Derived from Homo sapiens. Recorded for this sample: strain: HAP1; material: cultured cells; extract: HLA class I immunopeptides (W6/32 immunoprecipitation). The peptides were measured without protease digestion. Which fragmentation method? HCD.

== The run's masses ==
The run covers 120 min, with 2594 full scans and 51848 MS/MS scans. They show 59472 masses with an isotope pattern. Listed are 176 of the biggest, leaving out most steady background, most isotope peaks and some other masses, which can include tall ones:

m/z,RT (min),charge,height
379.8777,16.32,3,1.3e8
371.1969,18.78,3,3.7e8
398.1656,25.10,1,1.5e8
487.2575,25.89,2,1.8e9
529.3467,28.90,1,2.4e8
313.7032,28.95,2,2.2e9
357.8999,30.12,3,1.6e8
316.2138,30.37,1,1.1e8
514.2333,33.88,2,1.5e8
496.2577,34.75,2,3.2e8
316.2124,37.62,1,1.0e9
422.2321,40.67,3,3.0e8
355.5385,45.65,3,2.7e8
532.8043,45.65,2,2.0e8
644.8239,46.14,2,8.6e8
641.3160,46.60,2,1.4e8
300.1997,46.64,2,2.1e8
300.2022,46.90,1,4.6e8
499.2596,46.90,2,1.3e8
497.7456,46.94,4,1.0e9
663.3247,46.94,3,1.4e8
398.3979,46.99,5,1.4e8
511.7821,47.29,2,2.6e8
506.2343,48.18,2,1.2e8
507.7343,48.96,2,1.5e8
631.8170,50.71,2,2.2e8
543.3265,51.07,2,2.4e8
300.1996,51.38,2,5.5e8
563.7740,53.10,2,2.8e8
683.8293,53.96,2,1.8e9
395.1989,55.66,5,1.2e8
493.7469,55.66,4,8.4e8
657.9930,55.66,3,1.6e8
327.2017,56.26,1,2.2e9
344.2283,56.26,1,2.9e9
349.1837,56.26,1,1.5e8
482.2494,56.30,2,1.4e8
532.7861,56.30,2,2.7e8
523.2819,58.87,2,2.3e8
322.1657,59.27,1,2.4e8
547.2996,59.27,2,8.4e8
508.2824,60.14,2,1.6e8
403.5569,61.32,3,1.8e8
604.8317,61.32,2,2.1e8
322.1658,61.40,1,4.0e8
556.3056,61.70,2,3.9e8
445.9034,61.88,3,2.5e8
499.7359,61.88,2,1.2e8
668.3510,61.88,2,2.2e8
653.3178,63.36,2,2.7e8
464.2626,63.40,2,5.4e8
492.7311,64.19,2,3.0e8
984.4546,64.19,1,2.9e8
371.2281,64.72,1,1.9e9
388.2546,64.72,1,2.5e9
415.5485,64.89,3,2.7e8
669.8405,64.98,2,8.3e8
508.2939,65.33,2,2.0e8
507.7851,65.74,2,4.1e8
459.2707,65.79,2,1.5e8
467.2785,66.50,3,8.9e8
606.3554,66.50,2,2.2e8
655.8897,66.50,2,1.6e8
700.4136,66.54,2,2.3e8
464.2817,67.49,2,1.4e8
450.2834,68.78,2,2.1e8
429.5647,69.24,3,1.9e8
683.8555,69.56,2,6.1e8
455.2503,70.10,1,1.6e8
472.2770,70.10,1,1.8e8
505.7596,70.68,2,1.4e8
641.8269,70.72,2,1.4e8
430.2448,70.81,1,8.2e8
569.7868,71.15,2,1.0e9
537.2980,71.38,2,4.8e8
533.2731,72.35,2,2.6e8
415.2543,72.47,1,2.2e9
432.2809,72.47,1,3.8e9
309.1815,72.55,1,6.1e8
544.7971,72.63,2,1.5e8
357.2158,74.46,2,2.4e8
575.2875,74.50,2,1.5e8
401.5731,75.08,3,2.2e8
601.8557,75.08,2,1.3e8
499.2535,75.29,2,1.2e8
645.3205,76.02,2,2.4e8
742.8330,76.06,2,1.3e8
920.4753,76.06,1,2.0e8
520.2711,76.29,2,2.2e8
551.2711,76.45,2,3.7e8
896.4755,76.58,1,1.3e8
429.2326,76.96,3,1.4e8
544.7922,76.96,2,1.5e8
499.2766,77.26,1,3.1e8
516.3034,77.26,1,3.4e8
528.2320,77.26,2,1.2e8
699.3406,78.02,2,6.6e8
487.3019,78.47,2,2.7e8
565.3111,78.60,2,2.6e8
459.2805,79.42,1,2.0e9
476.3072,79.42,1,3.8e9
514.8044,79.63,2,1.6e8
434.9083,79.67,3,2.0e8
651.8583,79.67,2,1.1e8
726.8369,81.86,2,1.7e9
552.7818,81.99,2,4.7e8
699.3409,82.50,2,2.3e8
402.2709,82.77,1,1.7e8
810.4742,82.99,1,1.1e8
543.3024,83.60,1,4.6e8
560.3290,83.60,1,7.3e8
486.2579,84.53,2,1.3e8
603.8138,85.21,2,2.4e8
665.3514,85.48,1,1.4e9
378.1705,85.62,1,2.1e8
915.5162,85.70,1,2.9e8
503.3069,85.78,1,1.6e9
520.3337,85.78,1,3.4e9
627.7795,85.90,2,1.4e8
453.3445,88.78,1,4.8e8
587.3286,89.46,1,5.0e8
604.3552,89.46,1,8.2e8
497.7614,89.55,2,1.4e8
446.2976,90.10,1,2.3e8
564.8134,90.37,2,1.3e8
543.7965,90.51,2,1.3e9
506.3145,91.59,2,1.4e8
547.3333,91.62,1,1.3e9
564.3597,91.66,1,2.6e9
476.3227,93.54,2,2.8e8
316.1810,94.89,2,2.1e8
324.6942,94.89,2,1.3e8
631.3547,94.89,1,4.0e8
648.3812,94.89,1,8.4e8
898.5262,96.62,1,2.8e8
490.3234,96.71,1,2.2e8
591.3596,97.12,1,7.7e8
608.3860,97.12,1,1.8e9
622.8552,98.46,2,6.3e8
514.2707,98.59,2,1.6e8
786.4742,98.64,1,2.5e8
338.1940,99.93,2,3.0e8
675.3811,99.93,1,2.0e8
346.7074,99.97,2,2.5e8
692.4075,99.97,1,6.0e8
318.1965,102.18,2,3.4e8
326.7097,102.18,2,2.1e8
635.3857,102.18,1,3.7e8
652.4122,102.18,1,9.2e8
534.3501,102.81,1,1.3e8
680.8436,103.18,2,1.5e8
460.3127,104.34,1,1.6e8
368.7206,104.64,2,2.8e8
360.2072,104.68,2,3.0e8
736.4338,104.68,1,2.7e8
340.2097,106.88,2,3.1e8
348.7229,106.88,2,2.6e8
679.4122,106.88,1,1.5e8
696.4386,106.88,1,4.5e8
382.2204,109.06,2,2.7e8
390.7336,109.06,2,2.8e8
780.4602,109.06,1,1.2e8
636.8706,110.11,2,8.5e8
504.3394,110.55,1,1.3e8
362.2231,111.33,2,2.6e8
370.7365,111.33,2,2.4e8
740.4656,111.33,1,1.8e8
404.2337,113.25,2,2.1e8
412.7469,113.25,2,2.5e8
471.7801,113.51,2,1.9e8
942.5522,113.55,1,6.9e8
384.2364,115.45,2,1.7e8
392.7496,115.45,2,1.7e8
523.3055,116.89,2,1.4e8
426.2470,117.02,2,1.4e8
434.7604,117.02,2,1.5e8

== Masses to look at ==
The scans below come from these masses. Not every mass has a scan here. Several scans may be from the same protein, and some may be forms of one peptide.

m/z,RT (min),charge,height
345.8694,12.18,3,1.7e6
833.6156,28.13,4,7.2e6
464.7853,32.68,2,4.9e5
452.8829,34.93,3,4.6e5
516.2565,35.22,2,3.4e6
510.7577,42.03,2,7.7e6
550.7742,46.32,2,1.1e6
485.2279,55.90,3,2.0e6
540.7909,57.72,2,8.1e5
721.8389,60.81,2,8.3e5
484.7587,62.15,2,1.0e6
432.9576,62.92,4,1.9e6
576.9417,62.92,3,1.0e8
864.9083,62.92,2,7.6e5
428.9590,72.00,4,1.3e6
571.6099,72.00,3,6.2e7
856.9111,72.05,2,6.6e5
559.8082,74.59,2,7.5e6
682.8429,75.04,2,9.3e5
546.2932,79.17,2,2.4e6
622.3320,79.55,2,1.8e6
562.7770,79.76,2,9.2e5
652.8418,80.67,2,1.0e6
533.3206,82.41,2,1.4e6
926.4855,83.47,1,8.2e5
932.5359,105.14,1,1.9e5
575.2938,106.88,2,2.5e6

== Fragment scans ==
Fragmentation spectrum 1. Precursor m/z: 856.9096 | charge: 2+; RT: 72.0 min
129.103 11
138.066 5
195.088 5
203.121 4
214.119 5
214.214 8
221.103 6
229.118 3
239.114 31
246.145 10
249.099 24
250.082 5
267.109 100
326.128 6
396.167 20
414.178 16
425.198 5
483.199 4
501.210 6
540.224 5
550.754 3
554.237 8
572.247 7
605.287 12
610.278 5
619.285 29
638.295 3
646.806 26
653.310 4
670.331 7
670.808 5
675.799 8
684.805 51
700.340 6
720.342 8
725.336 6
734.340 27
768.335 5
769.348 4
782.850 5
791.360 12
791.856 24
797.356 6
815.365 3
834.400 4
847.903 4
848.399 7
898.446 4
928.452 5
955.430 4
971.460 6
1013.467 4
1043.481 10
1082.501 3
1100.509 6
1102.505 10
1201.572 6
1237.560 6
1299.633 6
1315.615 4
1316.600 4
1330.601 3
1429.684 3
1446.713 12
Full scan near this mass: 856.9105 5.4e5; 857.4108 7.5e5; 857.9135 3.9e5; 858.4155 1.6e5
ID: HEFSAKDIDGHMVNL
Estimated confidence: near certain
Not ruled out: none close
Explained peaks:
m/z 195.088: GH internal
m/z 214.119: VN internal
m/z 229.118: y2-17
m/z 239.114: a2
m/z 246.145: y2
m/z 249.099: b2-18
m/z 267.109: b2
m/z 326.128: GHM internal
m/z 396.167: b3-18
m/z 414.178: b3
m/z 425.198: GHMV internal
m/z 483.199: b4-18
m/z 501.210: b4
m/z 550.754: b10^2
m/z 554.237: b5-18
m/z 572.247: b5
m/z 610.278: b11-18^2
m/z 619.285: b11^2
m/z 653.310: y6-17
m/z 670.331: y6
m/z 675.799: b12-18^2
m/z 684.805: b12^2
m/z 700.340: b6
m/z 725.336: b13-18^2
m/z 734.340: b13^2
m/z 768.335: y7-17
m/z 782.850: b14-17^2
m/z 791.360: b14^2
m/z 797.356: b7-18
m/z 815.365: b7
m/z 847.903: precursor-18^2
m/z 848.399: precursor-17^2
m/z 898.446: y8
m/z 928.452: b8
m/z 1013.467: y9
m/z 1043.481: b9
m/z 1082.501: b10-18
m/z 1100.509: b10
m/z 1237.560: b11
m/z 1299.633: y12
m/z 1429.684: y13-17
m/z 1446.713: y13

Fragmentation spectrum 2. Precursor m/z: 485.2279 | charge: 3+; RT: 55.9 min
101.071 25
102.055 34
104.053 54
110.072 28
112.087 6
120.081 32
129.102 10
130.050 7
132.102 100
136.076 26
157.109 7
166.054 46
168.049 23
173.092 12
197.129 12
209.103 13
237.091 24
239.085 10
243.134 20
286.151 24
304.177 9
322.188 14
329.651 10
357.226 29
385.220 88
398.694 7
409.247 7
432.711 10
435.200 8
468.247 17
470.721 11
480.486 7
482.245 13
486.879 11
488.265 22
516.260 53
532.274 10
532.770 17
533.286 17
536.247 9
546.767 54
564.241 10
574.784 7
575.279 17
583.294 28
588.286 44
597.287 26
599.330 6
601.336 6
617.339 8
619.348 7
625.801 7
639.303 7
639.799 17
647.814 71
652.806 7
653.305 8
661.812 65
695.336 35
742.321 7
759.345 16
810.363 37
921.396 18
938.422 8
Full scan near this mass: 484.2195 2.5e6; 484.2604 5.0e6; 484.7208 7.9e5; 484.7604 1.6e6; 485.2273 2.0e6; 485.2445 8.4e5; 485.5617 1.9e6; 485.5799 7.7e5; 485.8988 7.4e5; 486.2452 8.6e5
ID: REVMQDYRDEL
Estimated confidence: very likely
Not ruled out: none close
Explained peaks:
m/z 101.071: imm(Q)
m/z 102.055: imm(E)
m/z 104.053: imm(M)
m/z 112.087: imm(R-17)
m/z 132.102: y1
m/z 136.076: imm(Y)
m/z 243.134: y2-18
m/z 286.151: b2
m/z 357.226: a3
m/z 385.220: b3
m/z 435.200: DYR internal
m/z 488.265: a4
m/z 516.260: b4
m/z 532.274: y4
m/z 564.241: YRDE internal
m/z 695.336: y5
m/z 742.321: b6-17
m/z 759.345: b6
m/z 810.363: y6
m/z 921.396: y7-17
m/z 938.422: y7

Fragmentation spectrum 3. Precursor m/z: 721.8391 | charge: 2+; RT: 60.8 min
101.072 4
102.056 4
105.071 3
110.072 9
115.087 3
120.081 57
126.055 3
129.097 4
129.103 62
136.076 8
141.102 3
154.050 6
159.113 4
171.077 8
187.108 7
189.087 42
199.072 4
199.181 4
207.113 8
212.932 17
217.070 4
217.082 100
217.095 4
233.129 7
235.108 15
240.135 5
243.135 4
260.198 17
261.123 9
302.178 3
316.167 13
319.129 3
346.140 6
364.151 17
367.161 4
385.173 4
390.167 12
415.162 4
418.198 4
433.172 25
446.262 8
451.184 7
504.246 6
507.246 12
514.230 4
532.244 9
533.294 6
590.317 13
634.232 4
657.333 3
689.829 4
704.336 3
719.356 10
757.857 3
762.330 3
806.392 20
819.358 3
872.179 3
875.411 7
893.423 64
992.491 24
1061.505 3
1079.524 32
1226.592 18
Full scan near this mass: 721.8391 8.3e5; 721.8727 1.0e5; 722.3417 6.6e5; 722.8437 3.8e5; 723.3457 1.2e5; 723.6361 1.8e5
ID: SEFSVSSEGSGEKL
Estimated confidence: near certain
Not ruled out: none close
Explained peaks:
m/z 102.056: imm(E)
m/z 120.081: imm(F)
m/z 159.113: SV-28 internal
m/z 187.108: SV internal
m/z 189.087: a2
m/z 199.072: b2-18
m/z 207.113: FS-28 internal
m/z 217.082: b2
m/z 217.095: FS-18 internal
m/z 235.108: FS internal
m/z 260.198: y2
m/z 346.140: b3-18
m/z 364.151: b3
m/z 433.172: b4-18
m/z 446.262: y4
m/z 451.184: b4
m/z 532.244: b5-18
m/z 533.294: y5
m/z 590.317: y6
m/z 719.356: y7
m/z 806.392: y8
m/z 875.411: y9-18
m/z 893.423: y9
m/z 992.491: y10
m/z 1061.505: y11-18
m/z 1079.524: y11
m/z 1226.592: y12

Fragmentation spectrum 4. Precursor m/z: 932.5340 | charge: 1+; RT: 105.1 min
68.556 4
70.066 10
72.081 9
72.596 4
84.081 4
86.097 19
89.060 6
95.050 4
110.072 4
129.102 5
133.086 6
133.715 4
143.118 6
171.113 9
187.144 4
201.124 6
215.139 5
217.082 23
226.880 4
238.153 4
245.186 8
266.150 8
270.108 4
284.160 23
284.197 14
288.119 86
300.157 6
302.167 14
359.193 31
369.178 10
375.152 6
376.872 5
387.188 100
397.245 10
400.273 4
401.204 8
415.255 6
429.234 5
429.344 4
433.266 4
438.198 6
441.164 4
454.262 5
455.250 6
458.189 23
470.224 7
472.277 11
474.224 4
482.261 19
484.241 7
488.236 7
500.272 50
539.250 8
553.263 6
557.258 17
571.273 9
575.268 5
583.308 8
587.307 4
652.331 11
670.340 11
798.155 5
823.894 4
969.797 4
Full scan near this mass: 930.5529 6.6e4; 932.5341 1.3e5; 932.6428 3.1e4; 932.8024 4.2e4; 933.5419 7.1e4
ID: SEAVISTIL
Estimated confidence: near certain
Not ruled out: none close
Explained peaks:
m/z 72.081: imm(V)
m/z 86.097: imm(L/I)
m/z 143.118: AV-28 internal
m/z 171.113: AV internal
m/z 187.144: TI-28 internal
m/z 201.124: IS internal
m/z 215.139: TI internal
m/z 217.082: b2
m/z 245.186: y2
m/z 284.197: AVI internal
m/z 288.119: b3
m/z 300.157: EAV internal
m/z 359.193: a4
m/z 369.178: b4-18
m/z 387.188: b4
m/z 415.255: y4-18
m/z 433.266: y4
m/z 472.277: a5
m/z 482.261: b5-18
m/z 500.272: b5
m/z 587.307: b6
m/z 670.340: b7-18

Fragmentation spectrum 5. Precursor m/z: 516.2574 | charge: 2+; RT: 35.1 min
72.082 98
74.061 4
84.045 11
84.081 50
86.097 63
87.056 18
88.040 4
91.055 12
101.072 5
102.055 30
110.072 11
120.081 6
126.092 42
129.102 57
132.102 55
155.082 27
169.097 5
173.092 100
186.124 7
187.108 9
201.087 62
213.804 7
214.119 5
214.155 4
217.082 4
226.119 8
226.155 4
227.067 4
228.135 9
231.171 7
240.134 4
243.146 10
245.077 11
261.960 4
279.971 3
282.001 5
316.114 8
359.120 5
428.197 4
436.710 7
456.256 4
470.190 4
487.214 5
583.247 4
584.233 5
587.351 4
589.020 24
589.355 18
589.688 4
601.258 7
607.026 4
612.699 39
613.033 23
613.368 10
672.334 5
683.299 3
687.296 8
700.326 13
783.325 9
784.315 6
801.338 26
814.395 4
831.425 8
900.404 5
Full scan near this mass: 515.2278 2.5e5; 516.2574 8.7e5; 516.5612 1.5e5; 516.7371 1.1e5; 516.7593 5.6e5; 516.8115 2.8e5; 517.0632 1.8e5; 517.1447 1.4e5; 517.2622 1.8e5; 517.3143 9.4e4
ID: AEDENKNVL
Estimated confidence: near certain
Not ruled out: none close
Explained peaks:
m/z 72.082: imm(V)
m/z 84.045: imm(E-18)
m/z 84.081: imm(K-17)
m/z 86.097: imm(L/I)
m/z 87.056: imm(N)
m/z 88.040: imm(D)
m/z 102.055: imm(E)
m/z 132.102: y1
m/z 173.092: a2
m/z 186.124: NV-28 internal
m/z 201.087: b2
m/z 214.119: NV internal
m/z 217.082: ED-28 internal
m/z 227.067: ED-18 internal
m/z 231.171: y2
m/z 243.146: NK internal
m/z 245.077: ED internal
m/z 316.114: b3
m/z 359.120: DEN internal
m/z 456.256: NKNV internal
m/z 487.214: DENK internal
m/z 587.351: y5
m/z 687.296: b6
m/z 783.325: b7-18
m/z 784.315: b7-17
m/z 801.338: b7
m/z 814.395: y7-17
m/z 831.425: y7
m/z 900.404: b8

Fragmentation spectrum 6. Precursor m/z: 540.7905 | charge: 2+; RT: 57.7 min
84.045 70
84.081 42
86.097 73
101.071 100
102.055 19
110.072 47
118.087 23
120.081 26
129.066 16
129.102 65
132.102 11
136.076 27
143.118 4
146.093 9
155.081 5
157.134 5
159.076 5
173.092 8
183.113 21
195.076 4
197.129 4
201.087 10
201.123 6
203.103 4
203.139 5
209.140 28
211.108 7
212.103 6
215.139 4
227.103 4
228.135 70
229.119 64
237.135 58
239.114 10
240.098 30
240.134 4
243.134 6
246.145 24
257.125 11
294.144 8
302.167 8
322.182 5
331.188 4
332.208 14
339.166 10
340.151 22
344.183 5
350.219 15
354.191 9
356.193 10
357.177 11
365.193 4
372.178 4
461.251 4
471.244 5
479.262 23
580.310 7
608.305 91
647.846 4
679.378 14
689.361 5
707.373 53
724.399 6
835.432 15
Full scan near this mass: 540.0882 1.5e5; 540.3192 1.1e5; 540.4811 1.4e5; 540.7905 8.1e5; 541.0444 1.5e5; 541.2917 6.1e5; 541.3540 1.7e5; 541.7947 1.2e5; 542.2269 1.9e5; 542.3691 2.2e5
ID: HVLEEVQQV
Estimated confidence: near certain
Not ruled out: none close
Explained peaks:
m/z 84.045: imm(E-18)
m/z 86.097: imm(L/I)
m/z 101.071: imm(Q)
m/z 102.055: imm(E)
m/z 110.072: imm(H)
m/z 118.087: y1
m/z 209.140: a2
m/z 215.139: LE-28 internal
m/z 228.135: y2-18
m/z 229.119: y2-17
m/z 237.135: b2
m/z 240.134: b4^2
m/z 243.134: LE internal
m/z 246.145: y2
m/z 257.125: QQ internal
m/z 332.208: b3-18
m/z 350.219: b3
m/z 354.191: b6^2
m/z 356.193: y3-18
m/z 357.177: y3-17
m/z 372.178: LEE internal
m/z 461.251: b4-18
m/z 471.244: VLEE internal
m/z 479.262: b4
m/z 580.310: a5
m/z 608.305: b5
m/z 679.378: a6
m/z 689.361: b6-18
m/z 707.373: b6
m/z 835.432: b7

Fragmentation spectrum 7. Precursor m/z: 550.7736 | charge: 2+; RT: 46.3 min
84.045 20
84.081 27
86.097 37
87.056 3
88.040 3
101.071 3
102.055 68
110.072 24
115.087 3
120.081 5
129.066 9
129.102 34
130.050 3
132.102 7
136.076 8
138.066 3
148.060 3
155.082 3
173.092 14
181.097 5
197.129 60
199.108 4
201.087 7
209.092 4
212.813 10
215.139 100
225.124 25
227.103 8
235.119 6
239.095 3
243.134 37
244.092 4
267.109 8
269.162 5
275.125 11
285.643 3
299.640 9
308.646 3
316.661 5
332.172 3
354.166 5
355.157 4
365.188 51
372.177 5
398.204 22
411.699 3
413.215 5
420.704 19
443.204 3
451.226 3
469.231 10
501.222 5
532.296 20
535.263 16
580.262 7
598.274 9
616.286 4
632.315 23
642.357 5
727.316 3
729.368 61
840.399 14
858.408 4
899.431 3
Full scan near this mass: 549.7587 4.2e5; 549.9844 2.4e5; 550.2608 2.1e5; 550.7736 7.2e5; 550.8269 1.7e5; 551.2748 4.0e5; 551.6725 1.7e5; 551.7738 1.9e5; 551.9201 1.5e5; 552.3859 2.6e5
ID: EIEPPHHEL
Estimated confidence: near certain
Not ruled out: none close
Explained peaks:
m/z 84.045: imm(E-18)
m/z 86.097: imm(L/I)
m/z 102.055: a1
m/z 110.072: imm(H)
m/z 132.102: y1
m/z 199.108: EP-28 internal
m/z 209.092: EP-18 internal
m/z 215.139: a2
m/z 225.124: b2-18
m/z 227.103: EP internal
m/z 235.119: PH internal
m/z 243.134: b2
m/z 267.109: HE internal
m/z 275.125: HH internal
m/z 316.661: y5^2
m/z 332.172: PPH internal
m/z 354.166: b3-18
m/z 365.188: y6^2
m/z 372.177: b3
m/z 398.204: y3
m/z 411.699: b7-18^2
m/z 420.704: b7^2
m/z 469.231: b4
m/z 501.222: PHHE internal
m/z 535.263: y4
m/z 598.274: PPHHE internal
m/z 632.315: y5
m/z 729.368: y6
m/z 840.399: b7
m/z 858.408: y7

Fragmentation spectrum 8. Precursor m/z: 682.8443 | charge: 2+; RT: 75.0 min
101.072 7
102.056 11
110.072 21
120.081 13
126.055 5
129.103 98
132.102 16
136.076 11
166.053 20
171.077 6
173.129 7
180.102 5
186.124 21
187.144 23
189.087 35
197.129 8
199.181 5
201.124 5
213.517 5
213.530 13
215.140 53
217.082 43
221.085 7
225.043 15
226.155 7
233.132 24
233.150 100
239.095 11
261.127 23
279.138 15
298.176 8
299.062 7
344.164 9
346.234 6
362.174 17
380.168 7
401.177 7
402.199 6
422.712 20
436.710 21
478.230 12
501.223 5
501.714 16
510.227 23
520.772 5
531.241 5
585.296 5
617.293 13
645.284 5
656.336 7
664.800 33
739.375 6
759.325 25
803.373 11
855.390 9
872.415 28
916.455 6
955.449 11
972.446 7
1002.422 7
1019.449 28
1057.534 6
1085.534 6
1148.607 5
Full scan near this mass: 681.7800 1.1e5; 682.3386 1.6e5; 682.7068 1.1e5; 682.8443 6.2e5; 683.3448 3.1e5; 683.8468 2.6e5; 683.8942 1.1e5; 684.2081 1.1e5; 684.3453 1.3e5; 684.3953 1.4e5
ID: SEGKENNIM[Oxidation]ITL
Estimated confidence: near certain
Not ruled out: none close
Explained peaks:
m/z 102.056: imm(E)
m/z 132.102: y1
m/z 186.124: GK internal
m/z 189.087: a2
m/z 215.140: y2-18
m/z 217.082: b2
m/z 233.132: IM[Oxidation]-28 internal
m/z 233.150: y2
m/z 261.127: IM[Oxidation] internal
m/z 344.164: M[Oxidation]IT-18 internal
m/z 346.234: y3
m/z 362.174: M[Oxidation]IT internal
m/z 380.168: b7^2
m/z 402.199: b4
m/z 436.710: b8^2
m/z 501.223: b9-18^2
m/z 501.714: b9-17^2
m/z 510.227: b9^2
m/z 531.241: b5
m/z 617.293: b11^2
m/z 645.284: b6
m/z 759.325: b7
m/z 855.390: b8-17
m/z 872.415: b8
m/z 955.449: b9-64
m/z 1002.422: b9-17
m/z 1019.449: b9
m/z 1148.607: y10

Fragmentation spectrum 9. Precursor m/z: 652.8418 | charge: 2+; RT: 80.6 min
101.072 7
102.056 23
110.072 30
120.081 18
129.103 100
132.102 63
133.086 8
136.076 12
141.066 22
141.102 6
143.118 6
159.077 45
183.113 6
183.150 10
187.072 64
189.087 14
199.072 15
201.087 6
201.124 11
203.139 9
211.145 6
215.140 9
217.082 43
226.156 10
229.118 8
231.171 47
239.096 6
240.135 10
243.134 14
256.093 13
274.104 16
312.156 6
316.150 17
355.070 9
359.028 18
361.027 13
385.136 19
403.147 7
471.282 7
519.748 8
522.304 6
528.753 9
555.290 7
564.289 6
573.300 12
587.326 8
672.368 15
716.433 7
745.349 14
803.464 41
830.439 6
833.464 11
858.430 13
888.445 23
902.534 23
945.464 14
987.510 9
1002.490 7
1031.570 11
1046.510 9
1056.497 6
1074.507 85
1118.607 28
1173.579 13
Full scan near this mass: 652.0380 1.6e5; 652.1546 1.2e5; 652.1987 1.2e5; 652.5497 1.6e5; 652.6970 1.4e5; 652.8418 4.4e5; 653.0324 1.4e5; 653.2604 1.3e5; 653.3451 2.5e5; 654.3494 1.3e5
ID: GESEVSRISEVL
Estimated confidence: near certain
Not ruled out: none close
Explained peaks:
m/z 102.056: imm(E)
m/z 132.102: y1
m/z 159.077: a2
m/z 183.113: IS-18 internal
m/z 187.072: b2
m/z 189.087: ES-28 internal
m/z 199.072: ES-18 internal
m/z 201.124: IS internal
m/z 217.082: ES internal
m/z 229.118: EV internal
m/z 231.171: y2
m/z 256.093: b3-18
m/z 274.104: b3
m/z 316.150: SEV internal
m/z 385.136: b4-18
m/z 403.147: b4
m/z 528.753: b10-18^2
m/z 716.433: y6
m/z 745.349: b7
m/z 803.464: y7
m/z 830.439: a8
m/z 858.430: b8
m/z 902.534: y8
m/z 945.464: b9
m/z 1031.570: y9
m/z 1046.510: a10
m/z 1056.497: b10-18
m/z 1074.507: b10
m/z 1118.607: y10
m/z 1173.579: b11

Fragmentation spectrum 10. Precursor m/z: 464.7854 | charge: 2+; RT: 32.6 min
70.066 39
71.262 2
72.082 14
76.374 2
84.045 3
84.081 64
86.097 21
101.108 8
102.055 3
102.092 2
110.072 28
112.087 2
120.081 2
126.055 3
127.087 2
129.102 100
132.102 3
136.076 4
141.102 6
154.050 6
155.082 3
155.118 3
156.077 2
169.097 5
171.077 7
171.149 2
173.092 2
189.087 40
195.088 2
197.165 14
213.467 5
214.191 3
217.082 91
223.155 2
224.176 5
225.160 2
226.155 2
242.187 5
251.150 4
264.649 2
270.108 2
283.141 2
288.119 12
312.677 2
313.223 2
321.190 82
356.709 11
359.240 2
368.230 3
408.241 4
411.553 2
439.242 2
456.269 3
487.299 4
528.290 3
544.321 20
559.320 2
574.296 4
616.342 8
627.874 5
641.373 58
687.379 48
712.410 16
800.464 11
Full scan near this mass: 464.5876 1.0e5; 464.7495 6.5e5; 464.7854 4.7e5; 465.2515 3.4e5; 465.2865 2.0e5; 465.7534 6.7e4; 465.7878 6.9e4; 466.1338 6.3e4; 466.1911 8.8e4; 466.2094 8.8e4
ID: KIAGSSPRL
Estimated confidence: near certain
Not ruled out: none close
Explained peaks:
m/z 70.066: imm(P)
m/z 84.081: imm(K-17)
m/z 86.097: imm(L/I)
m/z 101.108: a1
m/z 112.087: imm(R-17)
m/z 132.102: y1
m/z 214.191: a2
m/z 224.176: b2-18
m/z 225.160: b2-17
m/z 242.187: b2
m/z 313.223: b3
m/z 368.230: y3-17
m/z 456.269: precursor-17^2
m/z 559.320: y5
m/z 616.342: y6
m/z 687.379: y7
m/z 800.464: y8

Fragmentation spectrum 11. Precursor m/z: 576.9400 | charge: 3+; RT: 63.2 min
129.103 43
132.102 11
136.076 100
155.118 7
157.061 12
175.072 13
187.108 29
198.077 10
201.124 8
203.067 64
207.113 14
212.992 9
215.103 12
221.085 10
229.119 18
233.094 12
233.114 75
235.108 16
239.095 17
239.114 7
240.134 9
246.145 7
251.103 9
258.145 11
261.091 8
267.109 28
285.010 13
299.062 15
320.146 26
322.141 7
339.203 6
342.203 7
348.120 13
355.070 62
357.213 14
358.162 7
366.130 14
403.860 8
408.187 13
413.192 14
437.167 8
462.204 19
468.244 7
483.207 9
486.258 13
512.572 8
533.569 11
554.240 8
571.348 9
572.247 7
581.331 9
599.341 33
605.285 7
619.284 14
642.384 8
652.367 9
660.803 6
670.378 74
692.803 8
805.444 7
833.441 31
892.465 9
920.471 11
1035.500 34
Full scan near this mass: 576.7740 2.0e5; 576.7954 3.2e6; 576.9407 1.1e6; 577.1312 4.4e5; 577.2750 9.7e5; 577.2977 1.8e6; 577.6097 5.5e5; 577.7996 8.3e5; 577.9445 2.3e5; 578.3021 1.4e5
Compared with scan 1, the neutral mass is about 15.99 Da heavier. Recurring here: scan 1's b2, b5, b11^2 and y2. Moved by the same mass, divided by the ion's charge: that scan's b12^2 to 692.803.
ID: HEFSAKDIDGHM[Oxidation]VNL
Estimated confidence: very likely
Not ruled out: none close
Explained peaks:
m/z 132.102: y1
m/z 229.119: y2-17
m/z 239.114: a2
m/z 246.145: y2
m/z 267.109: b2
m/z 408.187: b7^2
m/z 554.240: b5-18
m/z 572.247: b5
m/z 619.284: b11^2
m/z 692.803: b12^2
Likely co-fragmented peptide: KEVEIAYSDV [z=2] - y2 233.114, b2 258.145, y3 320.146, b3 357.213, y4 483.207, b4 486.258, b5 599.341, b6 670.378, b7 833.441, b8 920.471, b9 1035.500

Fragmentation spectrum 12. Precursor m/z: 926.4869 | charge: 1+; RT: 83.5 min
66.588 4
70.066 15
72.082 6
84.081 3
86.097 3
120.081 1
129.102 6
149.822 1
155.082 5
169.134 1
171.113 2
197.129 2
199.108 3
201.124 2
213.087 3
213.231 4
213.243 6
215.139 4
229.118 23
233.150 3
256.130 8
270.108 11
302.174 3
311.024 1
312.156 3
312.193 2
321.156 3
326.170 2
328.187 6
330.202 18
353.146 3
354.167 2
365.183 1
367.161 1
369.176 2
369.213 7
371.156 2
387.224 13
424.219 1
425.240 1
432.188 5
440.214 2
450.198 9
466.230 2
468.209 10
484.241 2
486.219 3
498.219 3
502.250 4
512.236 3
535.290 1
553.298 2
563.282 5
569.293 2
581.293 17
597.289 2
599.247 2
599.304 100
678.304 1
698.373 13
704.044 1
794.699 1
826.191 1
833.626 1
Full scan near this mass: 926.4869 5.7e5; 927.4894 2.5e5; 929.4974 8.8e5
ID: VEVPDGPTL
Estimated confidence: near certain
Not ruled out: none close
Explained peaks:
m/z 70.066: imm(P)
m/z 72.082: imm(V)
m/z 86.097: imm(L/I)
m/z 155.082: GP internal
m/z 169.134: VP-28 internal
m/z 171.113: PT-28 internal
m/z 197.129: VP internal
m/z 199.108: PT internal
m/z 201.124: a2
m/z 213.087: PD internal
m/z 215.139: y2-18
m/z 229.118: b2
m/z 233.150: y2
m/z 256.130: GPT internal
m/z 270.108: PDG internal
m/z 312.156: VPD internal
m/z 312.193: y3-18
m/z 326.170: EVP internal
m/z 328.187: b3
m/z 330.202: y3
m/z 367.161: PDGP internal
m/z 369.176: VPDG internal
m/z 369.213: y4-18
m/z 371.156: DGPT internal
m/z 387.224: y4
m/z 425.240: b4
m/z 468.209: PDGPT internal
m/z 484.241: y5-18
m/z 502.250: y5
m/z 569.293: a6
m/z 581.293: y6-18
m/z 597.289: b6
m/z 599.304: y6
m/z 698.373: y7

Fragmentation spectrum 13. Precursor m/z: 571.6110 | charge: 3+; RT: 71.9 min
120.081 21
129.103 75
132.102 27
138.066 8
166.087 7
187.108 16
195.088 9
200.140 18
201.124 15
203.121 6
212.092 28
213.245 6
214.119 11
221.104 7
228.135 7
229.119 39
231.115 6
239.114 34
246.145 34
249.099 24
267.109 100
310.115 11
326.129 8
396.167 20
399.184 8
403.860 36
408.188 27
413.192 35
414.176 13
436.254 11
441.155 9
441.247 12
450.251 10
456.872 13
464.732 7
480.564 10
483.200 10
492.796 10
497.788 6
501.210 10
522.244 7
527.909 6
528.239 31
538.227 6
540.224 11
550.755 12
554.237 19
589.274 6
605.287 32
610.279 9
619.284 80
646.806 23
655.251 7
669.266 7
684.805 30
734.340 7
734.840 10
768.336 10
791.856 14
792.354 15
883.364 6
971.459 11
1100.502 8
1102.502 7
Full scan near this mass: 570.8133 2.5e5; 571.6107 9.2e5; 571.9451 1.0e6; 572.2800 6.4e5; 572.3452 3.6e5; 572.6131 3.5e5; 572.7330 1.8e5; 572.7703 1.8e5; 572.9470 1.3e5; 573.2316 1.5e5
The same neutral mass as scan 1, in a different charge state and at about the same time. Recurring here: scan 1's b3, b4, b10, b10^2, b11^2, b12^2, b13^2 and y2.
ID: HEFSAKDIDGHMVNL
Estimated confidence: near certain
Not ruled out: none close
Explained peaks:
m/z 120.081: imm(F)
m/z 132.102: y1
m/z 195.088: GH internal
m/z 200.140: AK internal
m/z 203.121: MV-28 internal
m/z 214.119: VN internal
m/z 228.135: y2-18
m/z 229.119: y2-17
m/z 231.115: MV internal
m/z 239.114: a2
m/z 246.145: y2
m/z 249.099: b2-18
m/z 267.109: b2
m/z 310.115: DGH internal
m/z 326.129: GHM internal
m/z 396.167: b3-18
m/z 399.184: b7-18^2
m/z 408.188: b7^2
m/z 414.176: b3
m/z 441.155: DGHM internal
m/z 464.732: b8^2
m/z 483.200: b4-18
m/z 501.210: b4
m/z 522.244: b9^2
m/z 550.755: b10^2
m/z 554.237: b5-18
m/z 610.279: b11-18^2
m/z 619.284: b11^2
m/z 684.805: b12^2
m/z 734.340: b13^2
m/z 734.840: b13^2 13C
m/z 768.336: y7-17
m/z 1100.502: b10

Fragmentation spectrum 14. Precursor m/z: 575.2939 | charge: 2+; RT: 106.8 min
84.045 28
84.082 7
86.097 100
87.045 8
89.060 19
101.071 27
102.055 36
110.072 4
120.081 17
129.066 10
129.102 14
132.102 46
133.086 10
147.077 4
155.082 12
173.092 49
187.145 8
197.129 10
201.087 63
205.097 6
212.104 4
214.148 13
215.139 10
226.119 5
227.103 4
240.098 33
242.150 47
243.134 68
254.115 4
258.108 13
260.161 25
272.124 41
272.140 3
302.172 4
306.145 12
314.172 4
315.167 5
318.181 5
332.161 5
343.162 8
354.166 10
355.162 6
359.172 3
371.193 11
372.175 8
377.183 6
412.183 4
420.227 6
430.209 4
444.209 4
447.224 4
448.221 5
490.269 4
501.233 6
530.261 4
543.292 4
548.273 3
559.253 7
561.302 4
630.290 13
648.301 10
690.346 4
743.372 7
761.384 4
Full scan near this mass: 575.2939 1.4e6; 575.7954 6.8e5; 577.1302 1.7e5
ID: AEAATGFLEQL
Estimated confidence: near certain
Not ruled out: none close
Explained peaks:
m/z 84.045: imm(E-18)
m/z 86.097: imm(L/I)
m/z 101.071: imm(Q)
m/z 102.055: imm(E)
m/z 120.081: imm(F)
m/z 132.102: y1
m/z 173.092: a2
m/z 201.087: b2
m/z 205.097: GF internal
m/z 240.098: EQ-18 internal
m/z 242.150: y2-18
m/z 243.134: y2-17
m/z 254.115: b3-18
m/z 258.108: EQ internal
m/z 260.161: y2
m/z 272.124: b3
m/z 306.145: TGF internal
m/z 315.167: a4
m/z 318.181: GFL internal
m/z 343.162: b4
m/z 371.193: y3-18
m/z 372.175: y3-17
m/z 377.183: ATGF internal
m/z 444.209: b5
m/z 447.224: GFLE internal
m/z 501.233: b6
m/z 630.290: b7-18
m/z 648.301: b7
m/z 743.372: b8-18
m/z 761.384: b8

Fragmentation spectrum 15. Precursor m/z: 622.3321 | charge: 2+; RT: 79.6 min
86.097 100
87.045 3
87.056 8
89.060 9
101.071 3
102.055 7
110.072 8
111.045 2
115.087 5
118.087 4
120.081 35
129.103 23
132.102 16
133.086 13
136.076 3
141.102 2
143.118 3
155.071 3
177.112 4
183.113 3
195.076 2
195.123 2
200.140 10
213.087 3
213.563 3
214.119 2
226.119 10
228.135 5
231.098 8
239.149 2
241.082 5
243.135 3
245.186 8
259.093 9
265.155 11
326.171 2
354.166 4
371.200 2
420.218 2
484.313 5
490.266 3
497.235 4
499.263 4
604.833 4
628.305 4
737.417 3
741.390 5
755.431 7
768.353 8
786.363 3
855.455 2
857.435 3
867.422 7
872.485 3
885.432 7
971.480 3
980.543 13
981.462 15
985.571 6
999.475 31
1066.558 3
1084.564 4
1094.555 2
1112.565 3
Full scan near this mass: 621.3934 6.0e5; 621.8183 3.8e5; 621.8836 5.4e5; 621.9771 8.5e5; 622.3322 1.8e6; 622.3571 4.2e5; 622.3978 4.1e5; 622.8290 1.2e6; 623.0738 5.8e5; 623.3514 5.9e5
ID: EEIEREVNIL
Estimated confidence: near certain
Not ruled out: none close
Explained peaks:
m/z 86.097: imm(L/I)
m/z 87.056: imm(N)
m/z 102.055: a1
m/z 132.102: y1
m/z 200.140: NI-28 internal
m/z 214.119: VN internal
m/z 228.135: NI internal
m/z 231.098: a2
m/z 241.082: b2-18
m/z 243.135: EI internal
m/z 245.186: y2
m/z 259.093: b2
m/z 354.166: b3-18
m/z 499.263: REVN internal
m/z 768.353: b6-18
m/z 786.363: b6
m/z 855.455: y7-17
m/z 857.435: a7
m/z 867.422: b7-18
m/z 872.485: y7
m/z 885.432: b7
m/z 971.480: a8
m/z 981.462: b8-18
m/z 985.571: y8
m/z 999.475: b8
m/z 1084.564: a9
m/z 1094.555: b9-18
m/z 1112.565: b9
Likely co-fragmented peptide: KLLEPSSPQFV [z=2] - y1 118.087, y2 265.155, b4 484.313, y4 490.266, b7 755.431, b9 980.543

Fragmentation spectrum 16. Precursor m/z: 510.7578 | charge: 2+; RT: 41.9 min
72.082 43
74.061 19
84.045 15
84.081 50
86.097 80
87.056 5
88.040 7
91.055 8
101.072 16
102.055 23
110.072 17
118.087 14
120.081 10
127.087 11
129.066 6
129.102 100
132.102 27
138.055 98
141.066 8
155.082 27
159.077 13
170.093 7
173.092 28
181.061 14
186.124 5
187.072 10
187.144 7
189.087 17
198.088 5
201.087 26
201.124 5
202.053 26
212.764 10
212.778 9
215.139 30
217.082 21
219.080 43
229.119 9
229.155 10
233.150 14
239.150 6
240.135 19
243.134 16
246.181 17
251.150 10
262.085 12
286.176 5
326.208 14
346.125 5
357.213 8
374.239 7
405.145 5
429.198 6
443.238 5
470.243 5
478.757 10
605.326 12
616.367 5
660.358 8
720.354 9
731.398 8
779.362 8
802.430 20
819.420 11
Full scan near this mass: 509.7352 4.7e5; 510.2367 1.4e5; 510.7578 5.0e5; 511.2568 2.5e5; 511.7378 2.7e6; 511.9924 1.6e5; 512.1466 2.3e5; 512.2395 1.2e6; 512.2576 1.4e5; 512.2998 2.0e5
ID: AM[Oxidation]ADLEQKV
Estimated confidence: near certain
Not ruled out: none close
Explained peaks:
m/z 72.082: imm(V)
m/z 84.045: imm(E-18)
m/z 84.081: imm(K-17)
m/z 86.097: imm(L/I)
m/z 88.040: imm(D)
m/z 101.072: imm(Q)
m/z 102.055: imm(E)
m/z 118.087: y1
m/z 155.082: b2-64
m/z 219.080: b2
m/z 229.155: y2-17
m/z 246.181: y2
m/z 357.213: y3-17
m/z 374.239: y3
m/z 405.145: b4
m/z 429.198: ADLE internal
m/z 478.757: precursor-64^2
m/z 616.367: y5
m/z 731.398: y6
m/z 802.430: y7

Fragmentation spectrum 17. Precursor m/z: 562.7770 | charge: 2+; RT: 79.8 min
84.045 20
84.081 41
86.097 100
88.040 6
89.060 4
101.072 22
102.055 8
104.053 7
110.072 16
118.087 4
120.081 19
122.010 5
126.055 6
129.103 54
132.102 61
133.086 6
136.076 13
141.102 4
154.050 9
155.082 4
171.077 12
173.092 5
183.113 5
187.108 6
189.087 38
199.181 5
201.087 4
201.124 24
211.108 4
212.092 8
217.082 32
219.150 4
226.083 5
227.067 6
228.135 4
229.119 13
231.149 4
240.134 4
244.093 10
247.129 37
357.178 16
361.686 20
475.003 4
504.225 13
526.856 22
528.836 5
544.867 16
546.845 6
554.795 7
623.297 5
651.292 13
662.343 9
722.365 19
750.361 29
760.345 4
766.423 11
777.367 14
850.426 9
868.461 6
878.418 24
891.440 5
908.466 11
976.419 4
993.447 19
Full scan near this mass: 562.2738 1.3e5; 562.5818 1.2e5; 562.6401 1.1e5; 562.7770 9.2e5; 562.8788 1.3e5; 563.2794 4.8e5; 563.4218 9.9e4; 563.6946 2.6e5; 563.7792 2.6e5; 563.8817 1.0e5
ID: SEMRFVQDL
Estimated confidence: near certain
Not ruled out: none close
Explained peaks:
m/z 84.045: imm(E-18)
m/z 86.097: imm(L/I)
m/z 88.040: imm(D)
m/z 101.072: imm(Q)
m/z 102.055: imm(E)
m/z 104.053: imm(M)
m/z 120.081: imm(F)
m/z 132.102: y1
m/z 189.087: a2
m/z 217.082: b2
m/z 228.135: VQ internal
m/z 229.119: y2-18
m/z 244.093: QD internal
m/z 247.129: y2
m/z 357.178: y3-18
m/z 504.225: b4
m/z 623.297: a5
m/z 651.292: b5
m/z 722.365: a6
m/z 750.361: b6
m/z 850.426: a7
m/z 878.418: b7
m/z 891.440: y7-17
m/z 908.466: y7
m/z 976.419: b8-17
m/z 993.447: b8

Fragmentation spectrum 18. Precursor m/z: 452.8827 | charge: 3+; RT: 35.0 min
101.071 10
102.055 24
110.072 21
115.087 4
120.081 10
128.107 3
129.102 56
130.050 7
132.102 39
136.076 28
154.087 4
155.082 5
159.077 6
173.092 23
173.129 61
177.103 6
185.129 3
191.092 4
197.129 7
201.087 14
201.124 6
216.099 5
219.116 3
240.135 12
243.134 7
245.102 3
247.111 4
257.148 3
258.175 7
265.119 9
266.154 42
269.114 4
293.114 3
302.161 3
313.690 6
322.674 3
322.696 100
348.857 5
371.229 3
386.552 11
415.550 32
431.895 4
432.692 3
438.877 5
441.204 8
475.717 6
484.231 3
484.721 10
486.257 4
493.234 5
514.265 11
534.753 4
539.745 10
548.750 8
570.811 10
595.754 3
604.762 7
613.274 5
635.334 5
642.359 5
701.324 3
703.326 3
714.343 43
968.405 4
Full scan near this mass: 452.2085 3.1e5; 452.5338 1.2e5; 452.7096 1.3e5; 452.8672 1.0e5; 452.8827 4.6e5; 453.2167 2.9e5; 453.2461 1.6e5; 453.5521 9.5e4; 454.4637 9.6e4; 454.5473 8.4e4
ID: KELDEEHSQEL
Estimated confidence: near certain
Not ruled out: none close
Explained peaks:
m/z 101.071: imm(Q)
m/z 102.055: imm(E)
m/z 110.072: imm(H)
m/z 132.102: y1
m/z 240.135: b2-18
m/z 243.134: y2-18
m/z 371.229: b3
m/z 432.692: b7-17^2
m/z 441.204: b7^2
m/z 475.717: b8-18^2
m/z 484.721: b8^2
m/z 486.257: b4
m/z 539.745: b9-18^2
m/z 548.750: b9^2
m/z 604.762: b10-17^2
m/z 613.274: b10^2
m/z 968.405: y8-18

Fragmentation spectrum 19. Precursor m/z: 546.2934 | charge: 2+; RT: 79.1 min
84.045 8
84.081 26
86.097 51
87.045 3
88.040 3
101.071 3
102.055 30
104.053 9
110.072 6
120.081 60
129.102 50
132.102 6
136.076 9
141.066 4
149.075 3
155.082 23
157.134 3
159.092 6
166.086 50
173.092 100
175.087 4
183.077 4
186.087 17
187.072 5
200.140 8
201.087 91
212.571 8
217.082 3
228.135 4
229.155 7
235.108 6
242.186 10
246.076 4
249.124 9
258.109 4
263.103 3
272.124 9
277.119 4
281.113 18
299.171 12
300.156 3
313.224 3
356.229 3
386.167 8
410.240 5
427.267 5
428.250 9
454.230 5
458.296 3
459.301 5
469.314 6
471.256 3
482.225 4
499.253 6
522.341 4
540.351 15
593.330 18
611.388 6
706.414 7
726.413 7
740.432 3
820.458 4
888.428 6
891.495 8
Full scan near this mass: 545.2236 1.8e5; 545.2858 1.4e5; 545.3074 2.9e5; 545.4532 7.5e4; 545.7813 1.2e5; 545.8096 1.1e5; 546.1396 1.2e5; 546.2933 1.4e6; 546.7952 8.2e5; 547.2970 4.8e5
ID: AEANIKIADF
Estimated confidence: near certain
Not ruled out: none close
Explained peaks:
m/z 84.045: imm(E-18)
m/z 84.081: imm(K-17)
m/z 86.097: imm(L/I)
m/z 88.040: imm(D)
m/z 102.055: imm(E)
m/z 120.081: imm(F)
m/z 166.086: y1
m/z 173.092: a2
m/z 183.077: b2-18
m/z 186.087: AN internal
m/z 187.072: AD internal
m/z 200.140: NI-28 internal
m/z 201.087: b2
m/z 228.135: NI internal
m/z 242.186: IK internal
m/z 263.103: y2-18
m/z 272.124: b3
m/z 281.113: y2
m/z 299.171: ANI internal
m/z 300.156: IAD internal
m/z 313.224: KIA internal
m/z 356.229: NIK internal
m/z 386.167: b4
m/z 427.267: ANIK internal
m/z 428.250: KIAD internal
m/z 469.314: NIKI internal
m/z 471.256: a5
m/z 482.225: b5-17
m/z 499.253: b5
m/z 593.330: y5
m/z 706.414: y6
m/z 740.432: b7
m/z 820.458: y7
m/z 891.495: y8

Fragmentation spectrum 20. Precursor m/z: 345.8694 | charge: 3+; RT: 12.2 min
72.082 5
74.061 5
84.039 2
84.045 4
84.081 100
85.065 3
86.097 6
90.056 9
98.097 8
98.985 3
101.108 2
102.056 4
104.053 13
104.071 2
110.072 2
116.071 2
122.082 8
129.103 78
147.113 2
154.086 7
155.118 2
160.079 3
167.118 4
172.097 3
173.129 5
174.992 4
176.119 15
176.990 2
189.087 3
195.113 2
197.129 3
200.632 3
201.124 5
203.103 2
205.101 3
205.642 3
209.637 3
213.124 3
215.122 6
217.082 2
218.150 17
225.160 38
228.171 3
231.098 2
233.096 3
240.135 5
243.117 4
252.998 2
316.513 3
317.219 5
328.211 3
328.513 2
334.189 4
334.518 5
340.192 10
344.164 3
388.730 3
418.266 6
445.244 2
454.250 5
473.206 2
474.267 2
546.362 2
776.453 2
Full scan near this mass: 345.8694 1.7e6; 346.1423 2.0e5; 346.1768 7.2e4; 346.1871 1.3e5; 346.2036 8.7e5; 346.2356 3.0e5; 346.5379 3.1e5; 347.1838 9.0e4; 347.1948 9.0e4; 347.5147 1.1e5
ID: KMTEKTVKA
Estimated confidence: near certain
Not ruled out: none close
Explained peaks:
m/z 72.082: imm(V)
m/z 74.061: imm(T)
m/z 84.045: imm(E-18)
m/z 84.081: imm(K-17)
m/z 90.056: y1
m/z 101.108: a1
m/z 102.056: imm(E)
m/z 104.053: imm(M)
m/z 200.632: y4-18^2
m/z 201.124: y2-17
m/z 209.637: y4^2
m/z 218.150: y2
m/z 243.117: b2-17
m/z 317.219: y3
m/z 340.192: precursor-17^3
m/z 344.164: b3-17
m/z 388.730: y7^2
m/z 418.266: y4
m/z 445.244: y8-18^2
m/z 454.250: y8^2
m/z 473.206: b4-17
m/z 546.362: y5
m/z 776.453: y7

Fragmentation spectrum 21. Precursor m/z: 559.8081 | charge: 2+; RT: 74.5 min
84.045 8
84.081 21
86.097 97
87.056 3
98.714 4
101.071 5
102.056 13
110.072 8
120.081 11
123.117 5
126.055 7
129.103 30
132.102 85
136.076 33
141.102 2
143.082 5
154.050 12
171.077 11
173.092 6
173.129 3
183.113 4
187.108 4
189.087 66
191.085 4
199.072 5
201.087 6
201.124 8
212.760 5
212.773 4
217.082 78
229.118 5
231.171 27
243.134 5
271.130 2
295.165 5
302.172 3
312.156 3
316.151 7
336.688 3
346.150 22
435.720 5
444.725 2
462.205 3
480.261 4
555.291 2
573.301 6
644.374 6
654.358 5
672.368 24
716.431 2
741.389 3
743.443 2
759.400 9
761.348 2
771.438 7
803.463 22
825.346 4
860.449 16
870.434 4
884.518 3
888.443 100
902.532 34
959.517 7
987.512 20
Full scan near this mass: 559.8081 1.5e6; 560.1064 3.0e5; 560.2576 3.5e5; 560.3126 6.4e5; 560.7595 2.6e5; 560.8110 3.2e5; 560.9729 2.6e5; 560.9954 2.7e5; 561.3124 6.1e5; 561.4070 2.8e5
Against scan 9, this peptide measures about 186.07 Da lighter. The peaks in common include scan 9's y1, y2, y6, y7 and y8. Shifted by that mass: that scan's b4 to 217.082 (b2 here), b8 to 672.368 (b6 here), b9 to 759.400 (b7 here), b10 to 888.443 (b8 here), b11 to 987.512 (b9 here).
ID: SEVSRISEVL
Estimated confidence: near certain
Not ruled out: none close
Explained peaks:
m/z 84.045: imm(E-18)
m/z 86.097: imm(L/I)
m/z 102.056: imm(E)
m/z 132.102: y1
m/z 173.129: IS-28 internal
m/z 183.113: IS-18 internal
m/z 187.108: VS internal
m/z 189.087: a2
m/z 199.072: b2-18
m/z 201.124: IS internal
m/z 217.082: b2
m/z 229.118: EV internal
m/z 231.171: y2
m/z 316.151: b3
m/z 336.688: b6^2
m/z 435.720: b8-18^2
m/z 444.725: b8^2
m/z 644.374: a6
m/z 654.358: b6-18
m/z 672.368: b6
m/z 716.431: y6
m/z 741.389: b7-18
m/z 759.400: b7
m/z 803.463: y7
m/z 860.449: a8
m/z 870.434: b8-18
m/z 884.518: y8-18
m/z 888.443: b8
m/z 902.532: y8
m/z 959.517: a9
m/z 987.512: b9

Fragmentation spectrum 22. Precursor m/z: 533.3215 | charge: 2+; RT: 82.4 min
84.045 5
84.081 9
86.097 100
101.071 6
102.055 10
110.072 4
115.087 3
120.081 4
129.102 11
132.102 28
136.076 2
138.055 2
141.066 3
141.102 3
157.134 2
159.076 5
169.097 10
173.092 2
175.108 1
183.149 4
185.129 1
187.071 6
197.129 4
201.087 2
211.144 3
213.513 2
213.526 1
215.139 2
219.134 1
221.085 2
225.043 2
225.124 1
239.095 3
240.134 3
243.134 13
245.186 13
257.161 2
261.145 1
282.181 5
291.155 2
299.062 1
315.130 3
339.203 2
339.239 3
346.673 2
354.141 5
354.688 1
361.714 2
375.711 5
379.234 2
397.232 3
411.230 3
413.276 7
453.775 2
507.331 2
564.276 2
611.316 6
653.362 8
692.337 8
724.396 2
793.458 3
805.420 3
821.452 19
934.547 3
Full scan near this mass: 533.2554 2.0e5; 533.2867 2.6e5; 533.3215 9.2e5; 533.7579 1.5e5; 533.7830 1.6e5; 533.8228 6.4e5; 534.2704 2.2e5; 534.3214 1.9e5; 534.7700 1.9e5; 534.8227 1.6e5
ID: GEQKPIPALL
Estimated confidence: near certain
Not ruled out: none close
Explained peaks:
m/z 84.045: imm(E-18)
m/z 84.081: imm(K-17)
m/z 86.097: imm(L/I)
m/z 101.071: imm(Q)
m/z 102.055: imm(E)
m/z 132.102: y1
m/z 141.102: PA-28 internal
m/z 157.134: AL-28 internal
m/z 159.076: a2
m/z 169.097: PA internal
m/z 183.149: PI-28 internal
m/z 185.129: AL internal
m/z 187.071: b2
m/z 211.144: PI internal
m/z 245.186: y2
m/z 257.161: QK internal
m/z 282.181: IPA internal
m/z 315.130: b3
m/z 339.239: KPI internal
m/z 375.711: b7^2
m/z 379.234: PIPA internal
m/z 411.230: b8^2
m/z 413.276: y4
m/z 653.362: b6
m/z 793.458: a8
m/z 821.452: b8

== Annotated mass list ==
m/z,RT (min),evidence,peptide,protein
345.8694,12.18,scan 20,KMTEKTVKA,PTTG1 (or a close relative)
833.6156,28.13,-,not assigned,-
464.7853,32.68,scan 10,KIAGSSPRL,NCAPD3
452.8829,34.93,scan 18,KELDEEHSQEL,SLK
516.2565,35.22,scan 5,AEDENKNVL,ZBTB44
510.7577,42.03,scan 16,AM[Oxidation]ADLEQKV,TRAF2
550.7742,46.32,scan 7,EIEPPHHEL,SLK
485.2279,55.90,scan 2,REVMQDYRDEL,NCAPD3
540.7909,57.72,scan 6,HVLEEVQQV,CKAP4
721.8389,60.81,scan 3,SEFSVSSEGSGEKL,UTP14C
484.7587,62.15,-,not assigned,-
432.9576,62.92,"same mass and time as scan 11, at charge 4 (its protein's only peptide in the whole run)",HEFSAKDIDGHM[Oxidation]VNL,GPX4 (rests on one peptide)
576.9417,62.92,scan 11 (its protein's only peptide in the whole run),HEFSAKDIDGHM[Oxidation]VNL,GPX4 (rests on one peptide)
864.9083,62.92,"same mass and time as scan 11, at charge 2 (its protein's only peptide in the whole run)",HEFSAKDIDGHM[Oxidation]VNL,GPX4 (rests on one peptide)
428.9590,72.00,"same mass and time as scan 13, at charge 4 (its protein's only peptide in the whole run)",HEFSAKDIDGHMVNL,GPX4 (rests on one peptide)
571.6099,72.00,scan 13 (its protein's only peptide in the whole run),HEFSAKDIDGHMVNL,GPX4 (rests on one peptide)
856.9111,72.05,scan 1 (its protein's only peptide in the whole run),HEFSAKDIDGHMVNL,GPX4 (rests on one peptide)
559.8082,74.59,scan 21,SEVSRISEVL,CKAP4
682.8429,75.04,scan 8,SEGKENNIM[Oxidation]ITL,SLK
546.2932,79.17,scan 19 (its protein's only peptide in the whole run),AEANIKIADF,MARK4 (rests on one peptide)
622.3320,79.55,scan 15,EEIEREVNIL,DAPK3
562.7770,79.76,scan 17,SEMRFVQDL,DAPK3
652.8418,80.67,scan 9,GESEVSRISEVL,CKAP4
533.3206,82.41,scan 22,GEQKPIPALL,SCYL3
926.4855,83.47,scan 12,VEVPDGPTL,AGTPBP1
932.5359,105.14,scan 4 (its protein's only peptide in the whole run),SEAVISTIL,ATP11B (rests on one peptide)
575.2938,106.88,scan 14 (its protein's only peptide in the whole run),AEAATGFLEQL,ST7 (rests on one peptide)

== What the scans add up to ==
- Scans 2 and 10: 2 peptides of Condensin-2 complex subunit D3 (NCAPD3, P42695). These scans cover residues 724-732 and 1228-1238 of its 1498 residues.
- Scans 6, 9 and 21: 3 peptides of Cytoskeleton-associated protein 4 (CKAP4, Q07065). These scans cover residues 129-137 and 193-204 of its 602 residues.
- Scans 7, 8 and 18: 3 peptides of STE20-like serine/threonine-protein kinase (SLK, Q9H2G2). These scans cover residues 230-238, 448-459 and 1165-1175 of its 1235 residues.
- Scans 15 and 17: 2 peptides of Death-associated protein kinase 3 (DAPK3, O43293). These scans cover residues 59-68 and 429-437 of its 454 residues.